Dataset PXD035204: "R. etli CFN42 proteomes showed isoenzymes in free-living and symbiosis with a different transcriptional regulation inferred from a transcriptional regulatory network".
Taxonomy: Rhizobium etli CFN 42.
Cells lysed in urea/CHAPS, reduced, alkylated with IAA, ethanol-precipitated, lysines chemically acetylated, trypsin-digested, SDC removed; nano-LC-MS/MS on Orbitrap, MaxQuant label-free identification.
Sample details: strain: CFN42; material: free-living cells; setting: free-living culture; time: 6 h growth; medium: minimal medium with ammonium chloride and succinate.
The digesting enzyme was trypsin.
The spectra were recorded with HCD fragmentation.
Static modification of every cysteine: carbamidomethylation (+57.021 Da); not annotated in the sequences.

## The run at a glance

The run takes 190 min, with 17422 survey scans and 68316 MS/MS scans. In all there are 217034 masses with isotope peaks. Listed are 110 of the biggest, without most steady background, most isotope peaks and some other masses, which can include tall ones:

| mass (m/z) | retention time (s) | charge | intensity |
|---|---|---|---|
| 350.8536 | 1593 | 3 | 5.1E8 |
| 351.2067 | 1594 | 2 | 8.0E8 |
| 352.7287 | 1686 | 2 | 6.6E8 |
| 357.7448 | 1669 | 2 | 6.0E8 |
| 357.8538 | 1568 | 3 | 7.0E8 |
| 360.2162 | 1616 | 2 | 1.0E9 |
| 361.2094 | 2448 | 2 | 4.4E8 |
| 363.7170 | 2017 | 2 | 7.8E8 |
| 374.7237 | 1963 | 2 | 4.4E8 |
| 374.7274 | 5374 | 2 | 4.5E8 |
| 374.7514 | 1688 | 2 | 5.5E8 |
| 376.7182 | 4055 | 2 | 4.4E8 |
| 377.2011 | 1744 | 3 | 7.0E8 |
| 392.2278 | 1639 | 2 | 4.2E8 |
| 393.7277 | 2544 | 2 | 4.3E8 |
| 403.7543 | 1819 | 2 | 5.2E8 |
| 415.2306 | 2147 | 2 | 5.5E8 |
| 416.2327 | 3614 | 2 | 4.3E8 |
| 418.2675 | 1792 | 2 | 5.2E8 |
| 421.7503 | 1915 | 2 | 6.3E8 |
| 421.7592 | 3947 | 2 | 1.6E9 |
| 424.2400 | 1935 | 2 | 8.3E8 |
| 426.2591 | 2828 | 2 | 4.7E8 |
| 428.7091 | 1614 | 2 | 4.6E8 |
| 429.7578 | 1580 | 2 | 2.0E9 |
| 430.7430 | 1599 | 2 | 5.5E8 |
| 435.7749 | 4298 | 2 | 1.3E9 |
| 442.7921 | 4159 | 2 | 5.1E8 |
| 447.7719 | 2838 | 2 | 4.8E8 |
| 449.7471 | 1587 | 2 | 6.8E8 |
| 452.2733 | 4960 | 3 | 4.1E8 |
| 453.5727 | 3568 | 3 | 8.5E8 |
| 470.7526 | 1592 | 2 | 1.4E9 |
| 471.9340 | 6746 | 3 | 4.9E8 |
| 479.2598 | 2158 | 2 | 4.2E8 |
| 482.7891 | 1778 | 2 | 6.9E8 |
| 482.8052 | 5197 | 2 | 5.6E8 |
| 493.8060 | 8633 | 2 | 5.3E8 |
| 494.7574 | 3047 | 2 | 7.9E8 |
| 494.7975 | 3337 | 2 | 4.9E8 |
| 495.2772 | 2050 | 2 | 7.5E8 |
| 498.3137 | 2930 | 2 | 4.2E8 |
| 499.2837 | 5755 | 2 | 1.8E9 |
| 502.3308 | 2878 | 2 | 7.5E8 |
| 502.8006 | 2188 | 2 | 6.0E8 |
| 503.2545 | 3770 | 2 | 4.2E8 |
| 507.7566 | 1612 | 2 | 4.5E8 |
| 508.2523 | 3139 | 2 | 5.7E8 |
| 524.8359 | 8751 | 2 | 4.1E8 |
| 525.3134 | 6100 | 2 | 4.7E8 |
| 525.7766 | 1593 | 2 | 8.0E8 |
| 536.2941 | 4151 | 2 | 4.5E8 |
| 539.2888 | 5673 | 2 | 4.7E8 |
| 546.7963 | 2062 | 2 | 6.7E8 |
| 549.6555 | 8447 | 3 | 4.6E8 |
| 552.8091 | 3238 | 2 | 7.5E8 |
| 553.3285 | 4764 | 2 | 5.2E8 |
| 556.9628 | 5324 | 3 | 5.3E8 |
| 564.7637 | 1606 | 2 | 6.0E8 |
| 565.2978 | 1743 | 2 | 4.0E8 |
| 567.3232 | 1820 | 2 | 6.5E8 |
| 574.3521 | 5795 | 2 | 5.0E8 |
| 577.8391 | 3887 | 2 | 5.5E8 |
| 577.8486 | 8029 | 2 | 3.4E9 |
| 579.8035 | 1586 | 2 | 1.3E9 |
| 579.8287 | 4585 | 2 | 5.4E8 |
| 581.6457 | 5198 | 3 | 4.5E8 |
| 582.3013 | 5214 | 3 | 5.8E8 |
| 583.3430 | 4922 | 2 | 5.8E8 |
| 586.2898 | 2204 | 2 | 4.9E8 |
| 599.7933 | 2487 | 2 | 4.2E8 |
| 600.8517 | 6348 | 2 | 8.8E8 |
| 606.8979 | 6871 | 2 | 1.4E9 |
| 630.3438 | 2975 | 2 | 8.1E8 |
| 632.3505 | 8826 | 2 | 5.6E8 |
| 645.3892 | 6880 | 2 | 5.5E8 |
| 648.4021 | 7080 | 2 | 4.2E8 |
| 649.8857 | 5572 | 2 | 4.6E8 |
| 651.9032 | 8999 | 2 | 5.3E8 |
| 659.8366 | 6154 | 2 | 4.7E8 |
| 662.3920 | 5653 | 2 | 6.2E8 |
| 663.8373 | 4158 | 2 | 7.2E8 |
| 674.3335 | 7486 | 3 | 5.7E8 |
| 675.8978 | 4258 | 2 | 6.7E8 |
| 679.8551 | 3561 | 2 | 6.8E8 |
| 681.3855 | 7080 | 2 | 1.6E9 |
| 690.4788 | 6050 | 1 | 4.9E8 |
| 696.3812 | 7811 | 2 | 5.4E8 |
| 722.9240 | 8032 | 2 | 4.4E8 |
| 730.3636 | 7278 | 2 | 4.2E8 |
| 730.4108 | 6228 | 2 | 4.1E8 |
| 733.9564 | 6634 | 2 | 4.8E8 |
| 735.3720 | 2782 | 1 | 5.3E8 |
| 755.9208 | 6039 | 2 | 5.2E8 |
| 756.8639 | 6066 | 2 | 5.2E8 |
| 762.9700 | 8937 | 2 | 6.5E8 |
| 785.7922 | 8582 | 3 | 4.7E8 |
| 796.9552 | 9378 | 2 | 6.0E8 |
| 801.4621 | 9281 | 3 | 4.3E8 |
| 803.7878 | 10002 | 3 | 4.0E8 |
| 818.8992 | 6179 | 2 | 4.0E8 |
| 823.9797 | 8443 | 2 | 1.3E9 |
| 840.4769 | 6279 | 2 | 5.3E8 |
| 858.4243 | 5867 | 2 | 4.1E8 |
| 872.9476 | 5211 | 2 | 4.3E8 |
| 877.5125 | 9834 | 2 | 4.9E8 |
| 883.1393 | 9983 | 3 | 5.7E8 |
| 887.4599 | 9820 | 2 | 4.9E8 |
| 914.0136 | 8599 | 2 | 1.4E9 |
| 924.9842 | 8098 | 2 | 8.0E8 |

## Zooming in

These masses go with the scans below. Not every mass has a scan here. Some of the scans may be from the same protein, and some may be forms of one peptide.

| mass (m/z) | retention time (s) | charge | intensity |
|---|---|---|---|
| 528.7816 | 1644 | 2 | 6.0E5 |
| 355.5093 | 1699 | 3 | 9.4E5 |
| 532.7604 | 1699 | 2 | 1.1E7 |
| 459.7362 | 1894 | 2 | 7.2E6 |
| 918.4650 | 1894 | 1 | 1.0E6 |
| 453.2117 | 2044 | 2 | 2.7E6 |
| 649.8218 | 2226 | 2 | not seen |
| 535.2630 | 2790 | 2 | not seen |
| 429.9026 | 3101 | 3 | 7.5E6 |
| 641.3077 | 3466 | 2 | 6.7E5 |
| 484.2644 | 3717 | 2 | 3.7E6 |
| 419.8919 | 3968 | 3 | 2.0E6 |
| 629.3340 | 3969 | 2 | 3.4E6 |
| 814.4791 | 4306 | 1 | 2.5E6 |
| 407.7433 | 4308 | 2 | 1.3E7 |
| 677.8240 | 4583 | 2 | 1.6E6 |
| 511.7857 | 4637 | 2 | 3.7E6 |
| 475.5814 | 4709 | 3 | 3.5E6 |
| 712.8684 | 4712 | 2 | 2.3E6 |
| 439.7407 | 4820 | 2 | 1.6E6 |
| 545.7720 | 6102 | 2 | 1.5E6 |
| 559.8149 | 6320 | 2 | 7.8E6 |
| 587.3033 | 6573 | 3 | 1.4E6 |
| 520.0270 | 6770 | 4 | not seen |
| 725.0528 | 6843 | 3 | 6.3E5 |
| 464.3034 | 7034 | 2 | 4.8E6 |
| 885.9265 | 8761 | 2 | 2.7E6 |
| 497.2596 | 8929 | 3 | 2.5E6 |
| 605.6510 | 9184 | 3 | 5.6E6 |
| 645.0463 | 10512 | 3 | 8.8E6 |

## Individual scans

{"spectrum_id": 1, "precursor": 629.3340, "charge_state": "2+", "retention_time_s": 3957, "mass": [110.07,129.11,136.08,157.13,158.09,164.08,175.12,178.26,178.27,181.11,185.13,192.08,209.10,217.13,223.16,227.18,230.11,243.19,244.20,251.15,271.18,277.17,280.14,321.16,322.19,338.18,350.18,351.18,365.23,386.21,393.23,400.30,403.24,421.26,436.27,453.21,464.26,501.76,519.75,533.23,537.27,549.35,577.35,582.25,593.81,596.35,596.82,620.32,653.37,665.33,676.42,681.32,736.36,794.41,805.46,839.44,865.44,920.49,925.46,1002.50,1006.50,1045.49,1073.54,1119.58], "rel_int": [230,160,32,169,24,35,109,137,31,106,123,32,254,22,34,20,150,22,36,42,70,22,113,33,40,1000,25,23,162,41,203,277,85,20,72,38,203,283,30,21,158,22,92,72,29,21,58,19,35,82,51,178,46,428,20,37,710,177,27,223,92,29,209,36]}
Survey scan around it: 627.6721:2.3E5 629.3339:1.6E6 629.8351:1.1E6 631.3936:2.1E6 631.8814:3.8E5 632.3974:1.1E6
Top hit: AIAHALVEDYR - 99%
Protein: Membrane-anchored protein (redA, Q2K031)
Fragment ions:
  110.07 Imm-H
  136.08 Imm-Y
  157.13 a2
  158.09 y1-NH3
  175.12 y1
  181.11 int AH-CO
  185.13 b2
  209.10 int AH
  280.14 int AHA
  321.16 y2-NH3
  322.19 int IAH
  338.18 y2
  365.23 a4
  393.23 b4
  421.26 int HALV
  436.27 a5
  453.21 y3
  464.26 b5
  501.76 y8++
  537.27 y9++
  549.35 a6
  577.35 b6
  582.25 y4
  593.81 y10++
  676.42 b7
  681.32 y5
  794.41 y6
  805.46 b8
  865.44 y7
  920.49 b9
  1002.50 y8
  1073.54 y9

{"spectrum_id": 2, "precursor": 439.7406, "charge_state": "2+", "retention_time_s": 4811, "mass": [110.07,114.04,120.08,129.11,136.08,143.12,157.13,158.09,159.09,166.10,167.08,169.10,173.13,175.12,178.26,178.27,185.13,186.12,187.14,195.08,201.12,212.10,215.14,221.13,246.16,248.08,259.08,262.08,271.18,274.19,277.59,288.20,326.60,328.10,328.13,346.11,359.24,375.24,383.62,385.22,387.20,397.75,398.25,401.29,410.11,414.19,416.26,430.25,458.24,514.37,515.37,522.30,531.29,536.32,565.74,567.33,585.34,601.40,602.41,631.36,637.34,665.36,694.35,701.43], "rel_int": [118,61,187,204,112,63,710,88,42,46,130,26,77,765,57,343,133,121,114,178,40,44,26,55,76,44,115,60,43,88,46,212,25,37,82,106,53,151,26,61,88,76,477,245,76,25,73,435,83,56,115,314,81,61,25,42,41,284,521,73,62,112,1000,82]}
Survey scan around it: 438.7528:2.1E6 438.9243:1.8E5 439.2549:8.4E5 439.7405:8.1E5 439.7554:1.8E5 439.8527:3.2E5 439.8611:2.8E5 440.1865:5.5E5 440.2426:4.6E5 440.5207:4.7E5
Top hit: AIYDQLR - 75% or AIGDYLAR - 5% or something unlisted - 20%
Protein: Alpha-1,4 glucan phosphorylase (glgP, Q2K488), if the peptide is right
Fragment ions for the leading candidate:
  136.08 Imm-Y
  157.13 a2
  158.09 y1-NH3
  175.12 y1
  185.13 b2
  271.18 y2-NH3
  288.20 y2
  398.25 y3-H2O
  416.26 y3
  531.29 y4
  694.35 y5

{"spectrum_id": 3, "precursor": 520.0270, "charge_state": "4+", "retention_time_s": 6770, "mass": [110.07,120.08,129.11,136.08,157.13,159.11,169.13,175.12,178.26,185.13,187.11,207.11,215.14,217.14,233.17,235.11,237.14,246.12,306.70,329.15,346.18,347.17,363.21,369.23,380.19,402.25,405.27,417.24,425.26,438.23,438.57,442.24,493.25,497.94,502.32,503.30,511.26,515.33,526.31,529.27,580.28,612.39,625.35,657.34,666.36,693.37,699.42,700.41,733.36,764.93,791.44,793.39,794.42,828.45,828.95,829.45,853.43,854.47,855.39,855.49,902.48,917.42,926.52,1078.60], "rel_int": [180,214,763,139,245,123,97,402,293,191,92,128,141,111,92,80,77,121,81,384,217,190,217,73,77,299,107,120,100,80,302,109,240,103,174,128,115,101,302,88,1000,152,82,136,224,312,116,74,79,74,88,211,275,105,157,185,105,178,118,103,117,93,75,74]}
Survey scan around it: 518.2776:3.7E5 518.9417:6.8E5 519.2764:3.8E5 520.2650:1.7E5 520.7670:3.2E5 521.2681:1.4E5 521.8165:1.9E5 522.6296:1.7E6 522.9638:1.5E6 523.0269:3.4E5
Top hit: VSSFEQAHLHLESPIGGLR - 99%
Protein: Oxidoreductase protein (RHE_PE00226, Q2K0L7)
Fragment ions:
  110.07 Imm-H
  120.08 Imm-F
  159.11 a2
  175.12 y1
  187.11 b2
  306.70 y6++
  380.19 int HLE
  402.25 y4
  515.33 y5
  612.39 y6
  699.42 y7
  733.36 b13++
  828.95 y15++
  829.45 y15++ isotope
  902.48 y16++
  1078.60 y10

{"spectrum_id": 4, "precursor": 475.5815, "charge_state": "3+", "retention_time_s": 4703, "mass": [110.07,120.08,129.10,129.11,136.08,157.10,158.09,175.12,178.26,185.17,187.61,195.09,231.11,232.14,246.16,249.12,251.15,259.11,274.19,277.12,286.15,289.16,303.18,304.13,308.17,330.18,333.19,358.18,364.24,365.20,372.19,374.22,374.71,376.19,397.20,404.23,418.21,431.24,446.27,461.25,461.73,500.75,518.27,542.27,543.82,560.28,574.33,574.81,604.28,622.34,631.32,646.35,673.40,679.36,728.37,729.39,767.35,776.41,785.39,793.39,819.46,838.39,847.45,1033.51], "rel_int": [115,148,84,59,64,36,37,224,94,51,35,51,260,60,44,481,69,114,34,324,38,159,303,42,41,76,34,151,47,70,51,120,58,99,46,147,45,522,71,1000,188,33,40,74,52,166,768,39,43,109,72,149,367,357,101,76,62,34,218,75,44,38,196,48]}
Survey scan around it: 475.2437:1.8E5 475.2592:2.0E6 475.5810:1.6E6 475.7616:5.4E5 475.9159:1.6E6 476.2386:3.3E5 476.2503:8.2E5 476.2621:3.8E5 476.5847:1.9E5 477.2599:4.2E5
Top hit: EFLLHGPAEGAGAR - 99%
Protein: Transport secretion system IV, VirB4 protein (virB4a, Q2K2D4)
Fragment ions:
  110.07 Imm-H
  120.08 Imm-F
  158.09 y1-NH3
  175.12 y1
  187.61 y4++
  195.09 int HG
  246.16 y2
  249.12 a2
  251.15 int LH
  259.11 b2-H2O
  277.12 b2
  286.15 y3-NH3
  303.18 y3
  308.17 int LHG
  364.24 int LLH
  372.19 b3-H2O
  374.22 y4
  431.24 y5
  461.73 y10++
  518.27 y11++
  542.27 y6-H2O
  560.28 y6
  574.81 y12++
  622.34 b5-H2O
  631.32 y7
  679.36 b6-H2O
  728.37 y8
  776.41 b7-H2O
  785.39 y9
  847.45 b8-H2O
  1033.51 b10-H2O
Probable second peptide in the scan: EFVLGGATR (2+), giving b3 376.19, y4 404.23, y5 461.25, y6 574.33, y7 673.40

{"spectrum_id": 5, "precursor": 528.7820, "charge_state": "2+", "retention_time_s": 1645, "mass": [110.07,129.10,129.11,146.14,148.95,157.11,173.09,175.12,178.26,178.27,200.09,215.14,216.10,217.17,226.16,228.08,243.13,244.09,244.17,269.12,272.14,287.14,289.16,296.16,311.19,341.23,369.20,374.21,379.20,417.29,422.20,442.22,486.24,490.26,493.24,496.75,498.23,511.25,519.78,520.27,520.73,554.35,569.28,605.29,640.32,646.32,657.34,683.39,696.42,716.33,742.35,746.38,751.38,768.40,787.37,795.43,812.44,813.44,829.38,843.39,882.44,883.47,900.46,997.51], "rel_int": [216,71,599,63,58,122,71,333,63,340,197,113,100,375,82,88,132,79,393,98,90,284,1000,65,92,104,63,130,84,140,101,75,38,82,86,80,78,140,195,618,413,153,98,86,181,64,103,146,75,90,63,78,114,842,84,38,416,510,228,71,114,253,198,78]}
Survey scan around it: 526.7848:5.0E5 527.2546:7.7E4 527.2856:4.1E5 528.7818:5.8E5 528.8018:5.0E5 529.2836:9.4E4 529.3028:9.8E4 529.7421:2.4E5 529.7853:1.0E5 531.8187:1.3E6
Top hit: RLAPTNDNR - 99%
Protein: Multidrug-efflux transporter (RHE_CH02962, Q2K607)
Fragment ions:
  157.11 y1-H2O
  175.12 y1
  272.14 y2-NH3
  289.16 y2
  341.23 b3
  520.27 precursor-NH3++
  716.33 y6
  751.38 b7-NH3
  768.40 b7
  787.37 y7
  882.44 b8
  900.46 y8

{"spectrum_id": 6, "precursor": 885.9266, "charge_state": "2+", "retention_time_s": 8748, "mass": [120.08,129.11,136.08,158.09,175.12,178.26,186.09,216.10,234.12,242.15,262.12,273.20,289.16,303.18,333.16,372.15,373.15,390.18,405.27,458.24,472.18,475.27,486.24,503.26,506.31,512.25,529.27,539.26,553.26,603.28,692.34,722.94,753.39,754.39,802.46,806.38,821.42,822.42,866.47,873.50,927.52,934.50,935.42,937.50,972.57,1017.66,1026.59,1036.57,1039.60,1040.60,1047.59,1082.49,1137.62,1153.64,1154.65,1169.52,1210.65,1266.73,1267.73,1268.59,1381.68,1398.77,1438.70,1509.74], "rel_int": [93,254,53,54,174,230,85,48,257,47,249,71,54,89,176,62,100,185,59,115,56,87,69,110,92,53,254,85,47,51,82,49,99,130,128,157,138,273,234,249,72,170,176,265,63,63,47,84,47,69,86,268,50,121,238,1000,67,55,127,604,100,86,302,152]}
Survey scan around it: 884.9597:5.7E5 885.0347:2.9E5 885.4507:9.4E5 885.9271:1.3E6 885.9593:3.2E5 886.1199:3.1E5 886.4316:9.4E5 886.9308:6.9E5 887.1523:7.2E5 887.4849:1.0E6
Top hit: NFAGLVSFENYPEGAR - 99%
Protein: Transport secretion system IV, VirB4 protein (virB4a, Q2K2D4)
Fragment ions:
  120.08 Imm-F
  136.08 Imm-Y
  158.09 y1-NH3
  175.12 y1
  234.12 a2
  242.15 int AGL
  262.12 b2
  303.18 y3
  333.16 b3
  373.15 b4-NH3
  390.18 b4
  475.27 a5
  486.24 b5-NH3
  503.26 b5
  512.25 y5-NH3
  529.27 y5
  692.34 y6
  806.38 y7
  935.42 y8
  1082.49 y9
  1169.52 y10
  1268.59 y11
  1381.68 y12
  1438.70 y13
  1509.74 y14

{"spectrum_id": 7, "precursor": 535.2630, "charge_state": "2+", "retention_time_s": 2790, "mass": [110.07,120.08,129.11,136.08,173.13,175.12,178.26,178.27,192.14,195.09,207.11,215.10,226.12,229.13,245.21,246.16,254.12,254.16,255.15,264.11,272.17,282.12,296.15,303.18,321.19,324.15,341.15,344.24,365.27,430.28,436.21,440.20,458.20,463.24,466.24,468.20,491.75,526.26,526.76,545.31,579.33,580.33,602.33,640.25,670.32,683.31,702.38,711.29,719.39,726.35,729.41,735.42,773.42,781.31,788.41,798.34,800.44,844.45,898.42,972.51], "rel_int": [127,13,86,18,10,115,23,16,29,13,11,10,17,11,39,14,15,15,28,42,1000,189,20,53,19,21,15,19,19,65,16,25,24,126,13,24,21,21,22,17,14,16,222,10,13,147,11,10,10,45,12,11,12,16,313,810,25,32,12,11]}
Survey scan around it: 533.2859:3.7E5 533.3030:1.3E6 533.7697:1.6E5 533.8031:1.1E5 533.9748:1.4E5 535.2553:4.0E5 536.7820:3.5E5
Top hit: SGHWGDAIAR - 99%
Protein: Transport secretion system IV, VirB4 protein (virB4a, Q2K2D4)
Fragment ions:
  110.07 Imm-H
  175.12 y1
  229.13 y2-NH3
  246.16 y2
  254.12 a3
  264.11 b3-H2O
  282.12 b3
  430.28 y4
  440.20 a4
  463.24 y8++
  468.20 b4
  491.75 y9++
  526.26 precursor-H2O++
  526.76 precursor-H2O++ isotope
  545.31 y5
  602.33 y6
  640.25 b6
  711.29 b7
  788.41 y7

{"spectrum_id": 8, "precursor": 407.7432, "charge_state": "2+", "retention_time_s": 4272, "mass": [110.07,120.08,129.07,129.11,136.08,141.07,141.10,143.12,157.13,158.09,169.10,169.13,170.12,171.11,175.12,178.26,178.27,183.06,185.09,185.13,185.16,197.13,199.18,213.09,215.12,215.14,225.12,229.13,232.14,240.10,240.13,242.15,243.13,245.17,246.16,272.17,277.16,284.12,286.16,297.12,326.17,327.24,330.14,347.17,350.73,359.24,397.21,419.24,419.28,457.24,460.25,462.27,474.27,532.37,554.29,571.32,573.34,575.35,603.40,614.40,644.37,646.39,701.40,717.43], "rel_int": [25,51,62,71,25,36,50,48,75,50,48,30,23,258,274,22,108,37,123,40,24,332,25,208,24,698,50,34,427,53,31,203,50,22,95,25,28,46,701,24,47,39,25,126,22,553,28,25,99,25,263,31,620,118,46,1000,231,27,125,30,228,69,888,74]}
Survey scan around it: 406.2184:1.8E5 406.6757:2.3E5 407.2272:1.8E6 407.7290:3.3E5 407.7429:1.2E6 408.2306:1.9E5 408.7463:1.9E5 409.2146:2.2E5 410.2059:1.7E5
Top hit: IGALLDGR - 99%
Protein: Transport secretion system IV, VirB4 protein (virB4a, Q2K2D4)
Fragment ions:
  143.12 a2
  158.09 y1-NH3
  171.11 b2
  175.12 y1
  215.12 y2-NH3
  232.14 y2
  242.15 b3
  330.14 y3-NH3
  347.17 y3
  460.25 y4
  573.34 y5
  644.37 y6
  701.40 y7

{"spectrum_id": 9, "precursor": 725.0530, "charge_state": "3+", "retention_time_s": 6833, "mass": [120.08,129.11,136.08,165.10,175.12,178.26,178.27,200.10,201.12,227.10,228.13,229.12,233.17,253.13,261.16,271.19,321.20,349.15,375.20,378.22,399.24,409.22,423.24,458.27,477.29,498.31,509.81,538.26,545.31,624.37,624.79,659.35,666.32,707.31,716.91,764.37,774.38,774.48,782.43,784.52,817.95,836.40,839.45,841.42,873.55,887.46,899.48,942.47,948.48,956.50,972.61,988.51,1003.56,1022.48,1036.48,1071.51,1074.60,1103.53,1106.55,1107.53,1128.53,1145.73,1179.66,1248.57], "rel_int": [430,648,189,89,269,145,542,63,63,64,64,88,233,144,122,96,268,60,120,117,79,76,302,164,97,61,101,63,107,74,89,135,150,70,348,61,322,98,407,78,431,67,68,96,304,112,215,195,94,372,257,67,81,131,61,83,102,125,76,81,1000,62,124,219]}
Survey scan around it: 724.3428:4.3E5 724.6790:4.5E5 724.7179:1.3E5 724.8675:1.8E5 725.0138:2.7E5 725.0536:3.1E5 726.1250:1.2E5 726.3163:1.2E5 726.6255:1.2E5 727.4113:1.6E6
Top hit: FLNYAMGQQTPPPRPSVLR picked at isotope +1 - 90%
Protein: Oxidoreductase protein (RHE_PE00226, Q2K0L7)
Fragment ions:
  120.08 Imm-F
  136.08 Imm-Y
  175.12 y1
  233.17 a2
  261.16 b2
  349.15 int NYA
  375.20 b3
  509.81 y9++
  538.26 b4
  624.37 y11++
  716.91 y13++
  782.43 y14++
  817.95 y15++
  841.42 b15-NH3++
  899.48 y16++
  956.50 y17++

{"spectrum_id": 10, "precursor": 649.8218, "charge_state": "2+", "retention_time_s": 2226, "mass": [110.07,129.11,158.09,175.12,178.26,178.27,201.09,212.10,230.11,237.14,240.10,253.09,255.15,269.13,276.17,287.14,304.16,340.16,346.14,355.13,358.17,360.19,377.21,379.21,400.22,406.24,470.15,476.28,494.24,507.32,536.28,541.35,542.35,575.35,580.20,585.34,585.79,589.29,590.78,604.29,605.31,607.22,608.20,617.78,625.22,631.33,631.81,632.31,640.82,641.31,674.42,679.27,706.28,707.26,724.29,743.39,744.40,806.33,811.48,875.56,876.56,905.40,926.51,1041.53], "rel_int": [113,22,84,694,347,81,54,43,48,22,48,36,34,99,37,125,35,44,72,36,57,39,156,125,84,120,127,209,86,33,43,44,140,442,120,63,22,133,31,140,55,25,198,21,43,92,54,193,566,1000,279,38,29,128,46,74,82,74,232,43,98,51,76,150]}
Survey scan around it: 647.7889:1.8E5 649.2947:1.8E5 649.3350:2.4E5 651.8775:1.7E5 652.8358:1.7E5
Top hit: QEDDHVVVTTR - 99%
Protein: Oxidoreductase protein (RHE_PE00226, Q2K0L7)
Fragment ions:
  110.07 Imm-H
  158.09 y1-NH3
  175.12 y1
  230.11 a2
  237.14 int HV
  240.10 b2-H2O
  253.09 int DH
  276.17 y2
  355.13 b3-H2O
  360.19 y3-NH3
  377.21 y3
  406.24 y7++
  470.15 b4-H2O
  476.28 y4
  575.35 y5
  585.79 y10++
  607.22 b5-H2O
  608.20 b5-NH3
  625.22 b5
  640.82 precursor-H2O++
  641.31 precursor-NH3++
  674.42 y6
  706.28 b6-H2O
  707.26 b6-NH3
  724.29 b6
  806.33 b7-NH3
  811.48 y7
  905.40 b8-NH3
  926.51 y8
  1041.53 y9

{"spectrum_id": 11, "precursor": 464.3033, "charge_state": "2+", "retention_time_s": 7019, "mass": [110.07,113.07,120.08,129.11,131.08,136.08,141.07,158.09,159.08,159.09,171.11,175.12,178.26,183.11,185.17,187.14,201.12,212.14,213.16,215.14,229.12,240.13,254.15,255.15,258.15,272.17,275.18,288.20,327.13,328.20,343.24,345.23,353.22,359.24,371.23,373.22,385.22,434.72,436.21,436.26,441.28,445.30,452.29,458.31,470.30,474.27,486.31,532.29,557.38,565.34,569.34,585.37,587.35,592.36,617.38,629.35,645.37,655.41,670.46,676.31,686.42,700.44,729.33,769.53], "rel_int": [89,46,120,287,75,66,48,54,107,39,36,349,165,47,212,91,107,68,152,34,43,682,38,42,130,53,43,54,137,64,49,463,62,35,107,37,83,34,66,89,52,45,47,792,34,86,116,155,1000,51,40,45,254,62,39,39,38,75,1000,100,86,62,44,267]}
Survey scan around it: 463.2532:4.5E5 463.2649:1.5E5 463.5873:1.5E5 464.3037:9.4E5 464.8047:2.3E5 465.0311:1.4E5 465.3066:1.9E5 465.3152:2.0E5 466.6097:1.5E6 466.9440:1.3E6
Top hit: GTVLVLGLR - 99%
Protein: Membrane-anchored protein (redA, Q2K031)
Fragment ions:
  131.08 a2
  141.07 b2-H2O
  158.09 y1-NH3
  159.08 b2
  171.11 int LG
  175.12 y1
  183.11 int TV-H2O
  185.17 int VL-CO
  201.12 int TV
  213.16 int VL
  240.13 b3-H2O
  258.15 b3
  288.20 y2
  328.20 y3-NH3
  343.24 a4
  345.23 y3
  353.22 b4-H2O
  371.23 b4
  441.28 y4-NH3
  452.29 b5-H2O
  458.31 y4
  470.30 b5
  557.38 y5
  670.46 y6
  769.53 y7

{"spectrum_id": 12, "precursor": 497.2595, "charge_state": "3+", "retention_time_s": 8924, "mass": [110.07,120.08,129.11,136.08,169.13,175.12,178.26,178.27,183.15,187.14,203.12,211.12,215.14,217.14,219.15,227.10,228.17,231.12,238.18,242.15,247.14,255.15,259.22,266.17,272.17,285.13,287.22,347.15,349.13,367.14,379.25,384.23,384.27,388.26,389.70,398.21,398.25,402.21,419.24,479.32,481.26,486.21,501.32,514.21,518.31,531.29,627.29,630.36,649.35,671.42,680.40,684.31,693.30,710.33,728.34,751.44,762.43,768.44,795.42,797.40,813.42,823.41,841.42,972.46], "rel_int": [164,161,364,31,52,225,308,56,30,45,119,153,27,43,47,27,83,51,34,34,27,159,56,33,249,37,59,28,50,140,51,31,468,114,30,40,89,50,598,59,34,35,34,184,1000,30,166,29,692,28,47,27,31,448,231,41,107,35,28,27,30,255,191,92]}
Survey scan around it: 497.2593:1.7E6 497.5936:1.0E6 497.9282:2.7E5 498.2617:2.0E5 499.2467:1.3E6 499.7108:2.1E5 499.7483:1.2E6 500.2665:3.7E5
Top hit: NDHFLTLMVFPR - 99%
Protein: Transport secretion system IV, VirB4 protein (virB4a, Q2K2D4)
Fragment ions:
  110.07 Imm-H
  120.08 Imm-F
  175.12 y1
  187.14 int LT-CO
  203.12 int MV-CO
  215.14 int LT
  219.15 int VF-CO
  231.12 int MV
  247.14 int VF
  255.15 y2-NH3
  272.17 y2
  285.13 int HF
  349.13 b3-H2O
  367.14 b3
  402.21 y3-NH3
  419.24 y3
  486.21 a4
  514.21 b4
  518.31 y4
  627.29 b5
  649.35 y5
  710.33 b6-H2O
  728.34 b6
  762.43 y6
  813.42 a7
  823.41 b7-H2O
  841.42 b7
  972.46 b8

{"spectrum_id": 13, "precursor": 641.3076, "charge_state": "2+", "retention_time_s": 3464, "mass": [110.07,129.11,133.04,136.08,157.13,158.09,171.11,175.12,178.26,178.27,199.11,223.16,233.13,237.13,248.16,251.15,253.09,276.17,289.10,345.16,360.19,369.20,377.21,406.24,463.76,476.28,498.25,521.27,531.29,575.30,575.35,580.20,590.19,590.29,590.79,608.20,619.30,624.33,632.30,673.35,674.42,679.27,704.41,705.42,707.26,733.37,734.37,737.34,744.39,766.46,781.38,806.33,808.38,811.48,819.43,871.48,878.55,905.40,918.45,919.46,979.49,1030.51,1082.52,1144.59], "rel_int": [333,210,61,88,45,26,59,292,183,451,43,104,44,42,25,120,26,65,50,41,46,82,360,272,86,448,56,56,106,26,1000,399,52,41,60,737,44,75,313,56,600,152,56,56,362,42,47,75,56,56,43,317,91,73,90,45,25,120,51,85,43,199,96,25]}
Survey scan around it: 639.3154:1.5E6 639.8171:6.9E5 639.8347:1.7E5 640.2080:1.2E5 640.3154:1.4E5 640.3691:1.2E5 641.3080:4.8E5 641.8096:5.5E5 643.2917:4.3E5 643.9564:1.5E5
Compared with scan 10, the neutral mass is about 17.03 Da lighter. Recurring here: scan 10's y1, y2, y3, y4, y5, y6, y7 and y7++. Moved by the same mass: that scan's b5 to 608.20, b6 to 707.26.
Top hit: [Gln->pyro-Glu]-QEDDHVVVTTR - 99%
Protein: Oxidoreductase protein (RHE_PE00226, Q2K0L7)
Fragment ions:
  110.07 Imm-H
  158.09 y1-NH3
  175.12 y1
  237.13 int HV
  253.09 int DH
  276.17 y2
  360.19 y3-NH3
  377.21 y3
  406.24 y7++
  463.76 y8++
  476.28 y4
  521.27 y9++
  575.35 y5
  580.20 a5
  590.19 b5-H2O
  608.20 b5
  632.30 precursor-H2O++
  674.42 y6
  679.27 a6
  707.26 b6
  806.33 b7
  811.48 y7
  905.40 b8

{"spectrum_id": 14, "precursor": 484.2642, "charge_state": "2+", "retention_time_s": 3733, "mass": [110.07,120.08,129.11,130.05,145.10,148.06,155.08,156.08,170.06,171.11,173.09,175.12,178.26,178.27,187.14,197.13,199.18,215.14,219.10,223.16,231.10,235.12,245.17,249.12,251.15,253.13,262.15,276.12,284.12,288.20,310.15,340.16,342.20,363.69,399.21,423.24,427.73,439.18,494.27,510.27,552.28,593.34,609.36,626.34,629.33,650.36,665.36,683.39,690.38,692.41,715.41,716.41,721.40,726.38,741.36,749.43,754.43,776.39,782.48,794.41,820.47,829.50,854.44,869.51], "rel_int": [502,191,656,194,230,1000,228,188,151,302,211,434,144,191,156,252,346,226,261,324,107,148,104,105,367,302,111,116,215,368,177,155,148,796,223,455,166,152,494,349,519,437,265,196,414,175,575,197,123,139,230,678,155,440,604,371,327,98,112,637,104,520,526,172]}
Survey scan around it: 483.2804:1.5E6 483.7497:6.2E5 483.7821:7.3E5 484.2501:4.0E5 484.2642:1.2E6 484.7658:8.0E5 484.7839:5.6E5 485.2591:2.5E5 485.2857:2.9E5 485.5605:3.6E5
Top hit: ATHLAVVGAE - 99%
Protein: Membrane-anchored protein (redA, Q2K031)
Fragment ions:
  110.07 Imm-H
  130.05 y1-H2O
  145.10 a2
  148.06 y1
  155.08 b2-H2O
  173.09 b2
  219.10 y2
  276.12 y3
  310.15 b3
  423.24 b4
  494.27 b5
  593.34 b6
  692.41 b7
  749.43 b8
  820.47 b9

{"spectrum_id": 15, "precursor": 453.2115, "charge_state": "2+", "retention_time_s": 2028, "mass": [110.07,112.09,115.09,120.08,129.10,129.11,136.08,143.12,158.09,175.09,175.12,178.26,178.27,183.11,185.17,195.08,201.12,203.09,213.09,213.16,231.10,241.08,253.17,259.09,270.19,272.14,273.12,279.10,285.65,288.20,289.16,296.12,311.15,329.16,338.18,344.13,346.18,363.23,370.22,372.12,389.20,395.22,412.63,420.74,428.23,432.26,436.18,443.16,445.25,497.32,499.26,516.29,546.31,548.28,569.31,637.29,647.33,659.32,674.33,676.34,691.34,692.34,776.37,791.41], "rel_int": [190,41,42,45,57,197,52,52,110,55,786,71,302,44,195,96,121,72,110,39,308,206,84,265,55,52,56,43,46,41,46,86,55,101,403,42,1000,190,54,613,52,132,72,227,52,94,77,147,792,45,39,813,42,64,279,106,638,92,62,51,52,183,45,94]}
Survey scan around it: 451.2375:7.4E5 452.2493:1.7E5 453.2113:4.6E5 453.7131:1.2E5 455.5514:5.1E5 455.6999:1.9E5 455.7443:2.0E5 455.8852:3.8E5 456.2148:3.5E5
Top hit: EEMAVGNR - 99%
Protein: Transport secretion system IV, VirB4 protein (virB4a, Q2K2D4)
Fragment ions:
  112.09 Imm-R-NH3
  158.09 y1-NH3
  175.09 int MA-CO
  175.12 y1
  203.09 int MA
  231.10 a2
  241.08 b2-H2O
  259.09 b2
  272.14 y2-NH3
  289.16 y2
  329.16 y3-NH3
  346.18 y3
  372.12 b3-H2O
  428.23 y4-NH3
  443.16 b4-H2O
  445.25 y4
  499.26 y5-NH3
  516.29 y5
  647.33 y6
  776.37 y7

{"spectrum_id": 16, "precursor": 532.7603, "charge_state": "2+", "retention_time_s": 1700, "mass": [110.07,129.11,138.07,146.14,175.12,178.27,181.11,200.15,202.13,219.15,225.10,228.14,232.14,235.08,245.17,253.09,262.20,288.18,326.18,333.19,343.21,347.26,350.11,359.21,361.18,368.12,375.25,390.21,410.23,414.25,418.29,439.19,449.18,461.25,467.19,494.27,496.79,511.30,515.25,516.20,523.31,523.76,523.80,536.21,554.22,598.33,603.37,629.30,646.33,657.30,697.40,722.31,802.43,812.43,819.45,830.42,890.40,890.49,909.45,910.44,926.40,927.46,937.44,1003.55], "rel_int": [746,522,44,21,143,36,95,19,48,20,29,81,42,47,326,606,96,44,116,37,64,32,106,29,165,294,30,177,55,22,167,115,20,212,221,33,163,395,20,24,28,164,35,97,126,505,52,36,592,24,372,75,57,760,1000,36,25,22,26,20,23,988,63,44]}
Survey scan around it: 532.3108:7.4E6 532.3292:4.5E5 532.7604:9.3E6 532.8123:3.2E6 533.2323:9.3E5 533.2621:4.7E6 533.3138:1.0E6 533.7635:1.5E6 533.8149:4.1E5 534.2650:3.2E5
Top hit: HDDVSPAPAR - 99%
Protein: Transport secretion system IV, VirB4 protein (virB4a, Q2K2D4)
Fragment ions:
  110.07 Imm-H
  175.12 y1
  225.10 a2
  235.08 b2-H2O
  253.09 b2
  326.18 y3-NH3
  343.21 y3
  350.11 b3-H2O
  368.12 b3
  414.25 y4
  439.19 a4
  449.18 b4-H2O
  467.19 b4
  494.27 y5-NH3
  511.30 y5
  523.76 precursor-H2O++
  536.21 b5-H2O
  554.22 b5
  598.33 y6
  697.40 y7
  722.31 b7
  812.43 y8
  890.40 b9
  909.45 y9-H2O
  910.44 y9-NH3
  927.46 y9

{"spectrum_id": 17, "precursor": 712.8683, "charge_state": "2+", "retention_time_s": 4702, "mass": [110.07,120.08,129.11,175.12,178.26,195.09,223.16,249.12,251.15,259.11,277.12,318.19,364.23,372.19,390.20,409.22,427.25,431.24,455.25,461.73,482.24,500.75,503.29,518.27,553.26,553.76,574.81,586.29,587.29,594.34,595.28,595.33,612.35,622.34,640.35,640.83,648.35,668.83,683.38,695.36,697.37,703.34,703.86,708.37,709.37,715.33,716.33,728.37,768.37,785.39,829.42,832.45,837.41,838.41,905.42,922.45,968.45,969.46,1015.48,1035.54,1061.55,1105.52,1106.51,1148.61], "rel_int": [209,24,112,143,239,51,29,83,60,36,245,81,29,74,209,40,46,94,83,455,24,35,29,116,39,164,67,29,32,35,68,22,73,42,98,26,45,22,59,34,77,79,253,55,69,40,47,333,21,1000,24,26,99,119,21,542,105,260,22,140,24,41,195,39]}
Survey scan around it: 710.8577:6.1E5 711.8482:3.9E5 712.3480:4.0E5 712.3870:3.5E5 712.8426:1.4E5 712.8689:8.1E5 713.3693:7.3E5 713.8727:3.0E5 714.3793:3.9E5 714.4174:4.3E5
The same neutral mass as scan 4, at another charge and at about the same time. The peaks in common include scan 4's b2, y1, y5, y8, y9, y10++, y11++ and y12++.
Top hit: EFLLHGPAEGAGAR - 99%
Protein: Transport secretion system IV, VirB4 protein (virB4a, Q2K2D4)
Fragment ions:
  110.07 Imm-H
  120.08 Imm-F
  175.12 y1
  195.09 int HG
  223.16 int LH-CO
  249.12 a2
  251.15 int LH
  259.11 b2-H2O
  277.12 b2
  364.23 int LLH
  372.19 b3-H2O
  390.20 b3
  431.24 y5
  461.73 y10++
  503.29 b4
  518.27 y11++
  574.81 y12++
  612.35 a5
  622.34 b5-H2O
  640.35 b5
  648.35 y13++
  697.37 b6
  703.86 precursor-H2O++
  728.37 y8
  768.37 y9-NH3
  785.39 y9
  905.42 y10-NH3
  922.45 y10
  1035.54 y11
  1148.61 y12

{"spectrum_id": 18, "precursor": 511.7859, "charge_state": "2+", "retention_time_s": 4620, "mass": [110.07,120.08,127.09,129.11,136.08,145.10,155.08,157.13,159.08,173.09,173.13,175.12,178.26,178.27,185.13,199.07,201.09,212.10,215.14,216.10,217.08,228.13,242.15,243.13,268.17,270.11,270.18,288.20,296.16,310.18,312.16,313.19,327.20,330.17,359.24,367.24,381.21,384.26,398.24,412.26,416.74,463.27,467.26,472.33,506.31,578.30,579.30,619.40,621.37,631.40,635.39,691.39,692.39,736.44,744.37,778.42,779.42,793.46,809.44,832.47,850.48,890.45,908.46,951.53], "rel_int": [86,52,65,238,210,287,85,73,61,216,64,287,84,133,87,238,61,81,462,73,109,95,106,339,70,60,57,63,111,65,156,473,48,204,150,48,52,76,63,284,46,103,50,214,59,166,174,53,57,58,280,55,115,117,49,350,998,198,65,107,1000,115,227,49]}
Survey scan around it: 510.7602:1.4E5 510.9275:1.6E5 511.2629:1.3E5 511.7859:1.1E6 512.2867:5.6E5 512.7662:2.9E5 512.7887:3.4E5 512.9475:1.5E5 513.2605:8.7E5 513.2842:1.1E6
Top hit: ATGGTYLALR - 99%
Protein: Transport secretion system IV, VirB4 protein (virB4a, Q2K2D4)
Fragment ions:
  136.08 Imm-Y
  145.10 a2
  155.08 b2-H2O
  173.09 b2
  175.12 y1
  212.10 b3-H2O
  216.10 int TGG
  288.20 y2
  359.24 y3
  416.74 y8-H2O++
  467.26 y9-H2O++
  472.33 y4
  635.39 y5
  736.44 y6
  793.46 y7
  832.47 y8-H2O
  850.48 y8
  951.53 y9

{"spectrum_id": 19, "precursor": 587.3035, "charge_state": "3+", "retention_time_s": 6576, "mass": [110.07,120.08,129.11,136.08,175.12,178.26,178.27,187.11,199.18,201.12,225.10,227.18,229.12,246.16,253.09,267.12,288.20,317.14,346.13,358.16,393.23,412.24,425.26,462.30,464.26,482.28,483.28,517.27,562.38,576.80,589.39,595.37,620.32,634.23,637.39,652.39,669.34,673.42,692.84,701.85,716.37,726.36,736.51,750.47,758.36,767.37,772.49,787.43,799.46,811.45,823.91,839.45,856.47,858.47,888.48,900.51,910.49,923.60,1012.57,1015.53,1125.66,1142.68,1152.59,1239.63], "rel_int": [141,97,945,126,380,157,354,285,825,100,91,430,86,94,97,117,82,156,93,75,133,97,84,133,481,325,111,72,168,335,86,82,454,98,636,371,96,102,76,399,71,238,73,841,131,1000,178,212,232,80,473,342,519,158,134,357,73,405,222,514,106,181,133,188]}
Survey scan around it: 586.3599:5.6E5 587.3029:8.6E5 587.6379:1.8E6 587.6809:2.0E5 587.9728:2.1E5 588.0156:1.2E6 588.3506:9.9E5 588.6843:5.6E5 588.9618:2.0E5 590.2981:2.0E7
Top hit: ILMYSHDTFGLGHLR - 99%
Protein: Membrane-anchored protein (redA, Q2K031)
Fragment ions:
  110.07 Imm-H
  120.08 Imm-F
  136.08 Imm-Y
  175.12 y1
  199.18 a2
  225.10 int SH
  227.18 b2
  253.09 int HD
  288.20 y2
  425.26 y3
  482.28 y4
  576.80 y10++
  595.37 y5
  620.32 y11++
  652.39 y6
  692.84 y12-H2O++
  701.85 y12++
  758.36 y13-H2O++
  767.37 y13++
  799.46 y7
  823.91 y14++
  900.51 y8
  1015.53 y9
  1152.59 y10
  1239.63 y11

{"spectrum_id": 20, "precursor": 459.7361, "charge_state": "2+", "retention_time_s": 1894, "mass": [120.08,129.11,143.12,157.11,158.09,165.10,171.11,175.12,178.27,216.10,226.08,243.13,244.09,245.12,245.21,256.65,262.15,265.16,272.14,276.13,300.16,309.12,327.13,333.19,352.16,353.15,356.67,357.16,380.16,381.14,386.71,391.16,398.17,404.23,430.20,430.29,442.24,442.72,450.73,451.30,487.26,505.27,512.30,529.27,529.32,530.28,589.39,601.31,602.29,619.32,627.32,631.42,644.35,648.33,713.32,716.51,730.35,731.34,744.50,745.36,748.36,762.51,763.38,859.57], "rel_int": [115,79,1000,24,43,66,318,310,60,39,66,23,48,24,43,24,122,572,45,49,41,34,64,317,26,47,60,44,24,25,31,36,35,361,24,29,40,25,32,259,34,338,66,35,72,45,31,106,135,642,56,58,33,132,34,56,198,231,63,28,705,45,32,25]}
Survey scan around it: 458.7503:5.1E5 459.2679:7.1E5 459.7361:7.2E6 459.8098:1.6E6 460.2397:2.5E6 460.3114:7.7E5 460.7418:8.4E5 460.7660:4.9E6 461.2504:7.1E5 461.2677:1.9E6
Top hit: GLENTAASR - 99%
Protein: Transport secretion system IV, VirB4 protein (virB4a, Q2K2D4)
Fragment ions:
  143.12 a2
  157.11 y1-H2O
  158.09 y1-NH3
  171.11 b2
  175.12 y1
  216.10 int NT
  226.08 int EN-H2O
  243.13 int LE
  244.09 int EN
  245.12 y2-NH3
  262.15 y2
  300.16 b3
  333.19 y3
  404.23 y4
  450.73 precursor-H2O++
  487.26 y5-H2O
  505.27 y5
  601.31 y6-H2O
  602.29 y6-NH3
  619.32 y6
  730.35 y7-H2O
  731.34 y7-NH3
  748.36 y7

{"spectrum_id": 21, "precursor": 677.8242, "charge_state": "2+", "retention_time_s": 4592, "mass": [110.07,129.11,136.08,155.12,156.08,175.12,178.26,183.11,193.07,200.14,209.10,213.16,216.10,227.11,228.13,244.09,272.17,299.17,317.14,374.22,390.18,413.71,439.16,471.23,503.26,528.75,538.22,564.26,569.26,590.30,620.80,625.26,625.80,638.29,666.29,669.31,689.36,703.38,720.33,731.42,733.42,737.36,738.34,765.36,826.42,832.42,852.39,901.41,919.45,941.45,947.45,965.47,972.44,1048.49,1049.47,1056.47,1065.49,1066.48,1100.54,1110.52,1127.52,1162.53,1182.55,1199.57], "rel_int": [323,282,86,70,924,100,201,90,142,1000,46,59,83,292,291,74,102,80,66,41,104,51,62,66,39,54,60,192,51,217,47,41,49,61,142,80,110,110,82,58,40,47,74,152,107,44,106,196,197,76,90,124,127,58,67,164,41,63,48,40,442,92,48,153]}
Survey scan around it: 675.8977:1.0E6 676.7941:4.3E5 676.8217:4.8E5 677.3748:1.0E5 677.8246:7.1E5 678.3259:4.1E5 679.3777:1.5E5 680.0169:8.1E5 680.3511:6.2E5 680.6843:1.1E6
Top hit: NIADDHVSLYAH - 99%
Protein: Transport secretion system IV, VirB4 protein (virB4a, Q2K2D4)
Fragment ions:
  110.07 Imm-H
  136.08 Imm-Y
  156.08 y1
  200.14 a2
  209.10 y2-H2O
  227.11 y2
  228.13 b2
  299.17 b3
  390.18 y3
  413.71 y7++
  439.16 int ADDH
  471.23 y8++
  503.26 y4
  528.75 y9++
  564.26 y10++
  590.30 y5
  620.80 y11++
  638.29 a6
  666.29 b6
  669.31 precursor-NH3++
  689.36 y6
  737.36 a7
  765.36 b7
  826.42 y7
  852.39 b8
  941.45 y8
  947.45 b9-H2O
  965.47 b9
  1056.47 y9
  1110.52 b10-H2O
  1127.52 y10
  1182.55 b11-NH3
  1199.57 b11

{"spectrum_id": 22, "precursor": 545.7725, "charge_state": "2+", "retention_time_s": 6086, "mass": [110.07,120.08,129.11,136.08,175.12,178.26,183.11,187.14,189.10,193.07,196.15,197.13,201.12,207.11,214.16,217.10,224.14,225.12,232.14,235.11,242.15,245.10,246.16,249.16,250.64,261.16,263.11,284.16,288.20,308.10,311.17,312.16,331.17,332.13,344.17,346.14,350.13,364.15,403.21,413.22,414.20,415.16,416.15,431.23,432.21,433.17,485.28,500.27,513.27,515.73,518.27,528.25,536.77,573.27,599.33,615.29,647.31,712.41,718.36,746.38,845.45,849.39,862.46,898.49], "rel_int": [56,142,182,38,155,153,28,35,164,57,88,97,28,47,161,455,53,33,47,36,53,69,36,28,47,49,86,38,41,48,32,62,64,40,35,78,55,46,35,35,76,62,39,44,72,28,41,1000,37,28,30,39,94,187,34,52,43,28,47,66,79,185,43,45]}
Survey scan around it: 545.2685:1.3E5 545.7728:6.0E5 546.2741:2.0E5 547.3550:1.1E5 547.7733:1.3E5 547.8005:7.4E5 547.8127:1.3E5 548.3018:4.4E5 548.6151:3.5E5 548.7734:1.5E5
Top hit: QLSFDPPMR - 99%
Protein: Transport secretion system IV, VirB4 protein (virB4a, Q2K2D4)
Fragment ions:
  120.08 Imm-F
  175.12 y1
  183.11 int LS-H2O
  201.12 int LS
  207.11 int SF-CO
  214.16 a2
  217.10 int SF-H2O
  224.14 b2-H2O
  225.12 b2-NH3
  235.11 int SF
  242.15 b2
  250.64 y4++
  263.11 int FD
  311.17 b3-H2O
  312.16 b3-NH3
  332.13 int SFD-H2O
  350.13 int SFD
  403.21 y3
  500.27 y4
  536.77 precursor-H2O++
  573.27 b5-H2O
  615.29 y5
  849.39 y7

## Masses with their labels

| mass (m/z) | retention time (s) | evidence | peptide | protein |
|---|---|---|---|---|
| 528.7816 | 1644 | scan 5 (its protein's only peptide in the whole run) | RLAPTNDNR | Multidrug-efflux transporter (Q2K607) (rests on one peptide) |
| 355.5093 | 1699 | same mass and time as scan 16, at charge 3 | HDDVSPAPAR | virB4a |
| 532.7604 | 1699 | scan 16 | HDDVSPAPAR | virB4a |
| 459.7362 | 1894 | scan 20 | GLENTAASR | virB4a |
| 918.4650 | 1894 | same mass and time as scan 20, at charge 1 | GLENTAASR | virB4a |
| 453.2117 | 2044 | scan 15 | EEMAVGNR | virB4a |
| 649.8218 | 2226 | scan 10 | QEDDHVVVTTR | Oxidoreductase protein (Q2K0L7) |
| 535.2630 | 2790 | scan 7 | SGHWGDAIAR | virB4a |
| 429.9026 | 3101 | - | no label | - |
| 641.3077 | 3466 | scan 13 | [Gln->pyro-Glu]-QEDDHVVVTTR | Oxidoreductase protein (Q2K0L7) |
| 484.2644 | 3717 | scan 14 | ATHLAVVGAE | redA |
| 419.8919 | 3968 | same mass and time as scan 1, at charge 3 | AIAHALVEDYR | redA |
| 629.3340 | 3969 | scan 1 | AIAHALVEDYR | redA |
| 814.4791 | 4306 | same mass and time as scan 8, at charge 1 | IGALLDGR | virB4a |
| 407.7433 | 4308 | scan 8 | IGALLDGR | virB4a |
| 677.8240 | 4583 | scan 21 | NIADDHVSLYAH | virB4a |
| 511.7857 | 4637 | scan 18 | ATGGTYLALR | virB4a |
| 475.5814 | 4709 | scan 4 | EFLLHGPAEGAGAR | virB4a |
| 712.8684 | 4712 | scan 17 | EFLLHGPAEGAGAR | virB4a |
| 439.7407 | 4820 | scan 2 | AIYDQLR (uncertain) | glgP, if the peptide is right |
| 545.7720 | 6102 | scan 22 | QLSFDPPMR | virB4a |
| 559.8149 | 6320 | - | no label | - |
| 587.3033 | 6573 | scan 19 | ILMYSHDTFGLGHLR | redA |
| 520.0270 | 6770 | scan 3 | VSSFEQAHLHLESPIGGLR | Oxidoreductase protein (Q2K0L7) |
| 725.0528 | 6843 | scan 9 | FLNYAMGQQTPPPRPSVLR picked at isotope +1 | Oxidoreductase protein (Q2K0L7) |
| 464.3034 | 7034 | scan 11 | GTVLVLGLR | redA |
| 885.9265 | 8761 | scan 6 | NFAGLVSFENYPEGAR | virB4a |
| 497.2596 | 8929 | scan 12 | NDHFLTLMVFPR | virB4a |
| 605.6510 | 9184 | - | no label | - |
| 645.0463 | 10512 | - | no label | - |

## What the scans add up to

- Scans 1, 11, 14 and 19: 4 peptides of Membrane-anchored protein (redA, Q2K031). These scans cover residues 19-33, 37-47, 141-149 and 402-411 of its 411 residues.
- Scans 3, 9, 10 and 13: 3 peptides of Oxidoreductase protein (RHE_PE00226, Q2K0L7). These scans cover residues 290-338 of its 491 residues.
- Scans 4, 6, 7, 8, 12, 15, 16, 17, 18, 20, 21 and 22: 11 peptides of Transport secretion system IV, VirB4 protein (virB4a, Q2K2D4). These scans cover residues 66-77, 81-90, 116-127, 383-408, 476-485, 497-505, 539-547, 554-567, 620-627 and 718-725 of its 789 residues.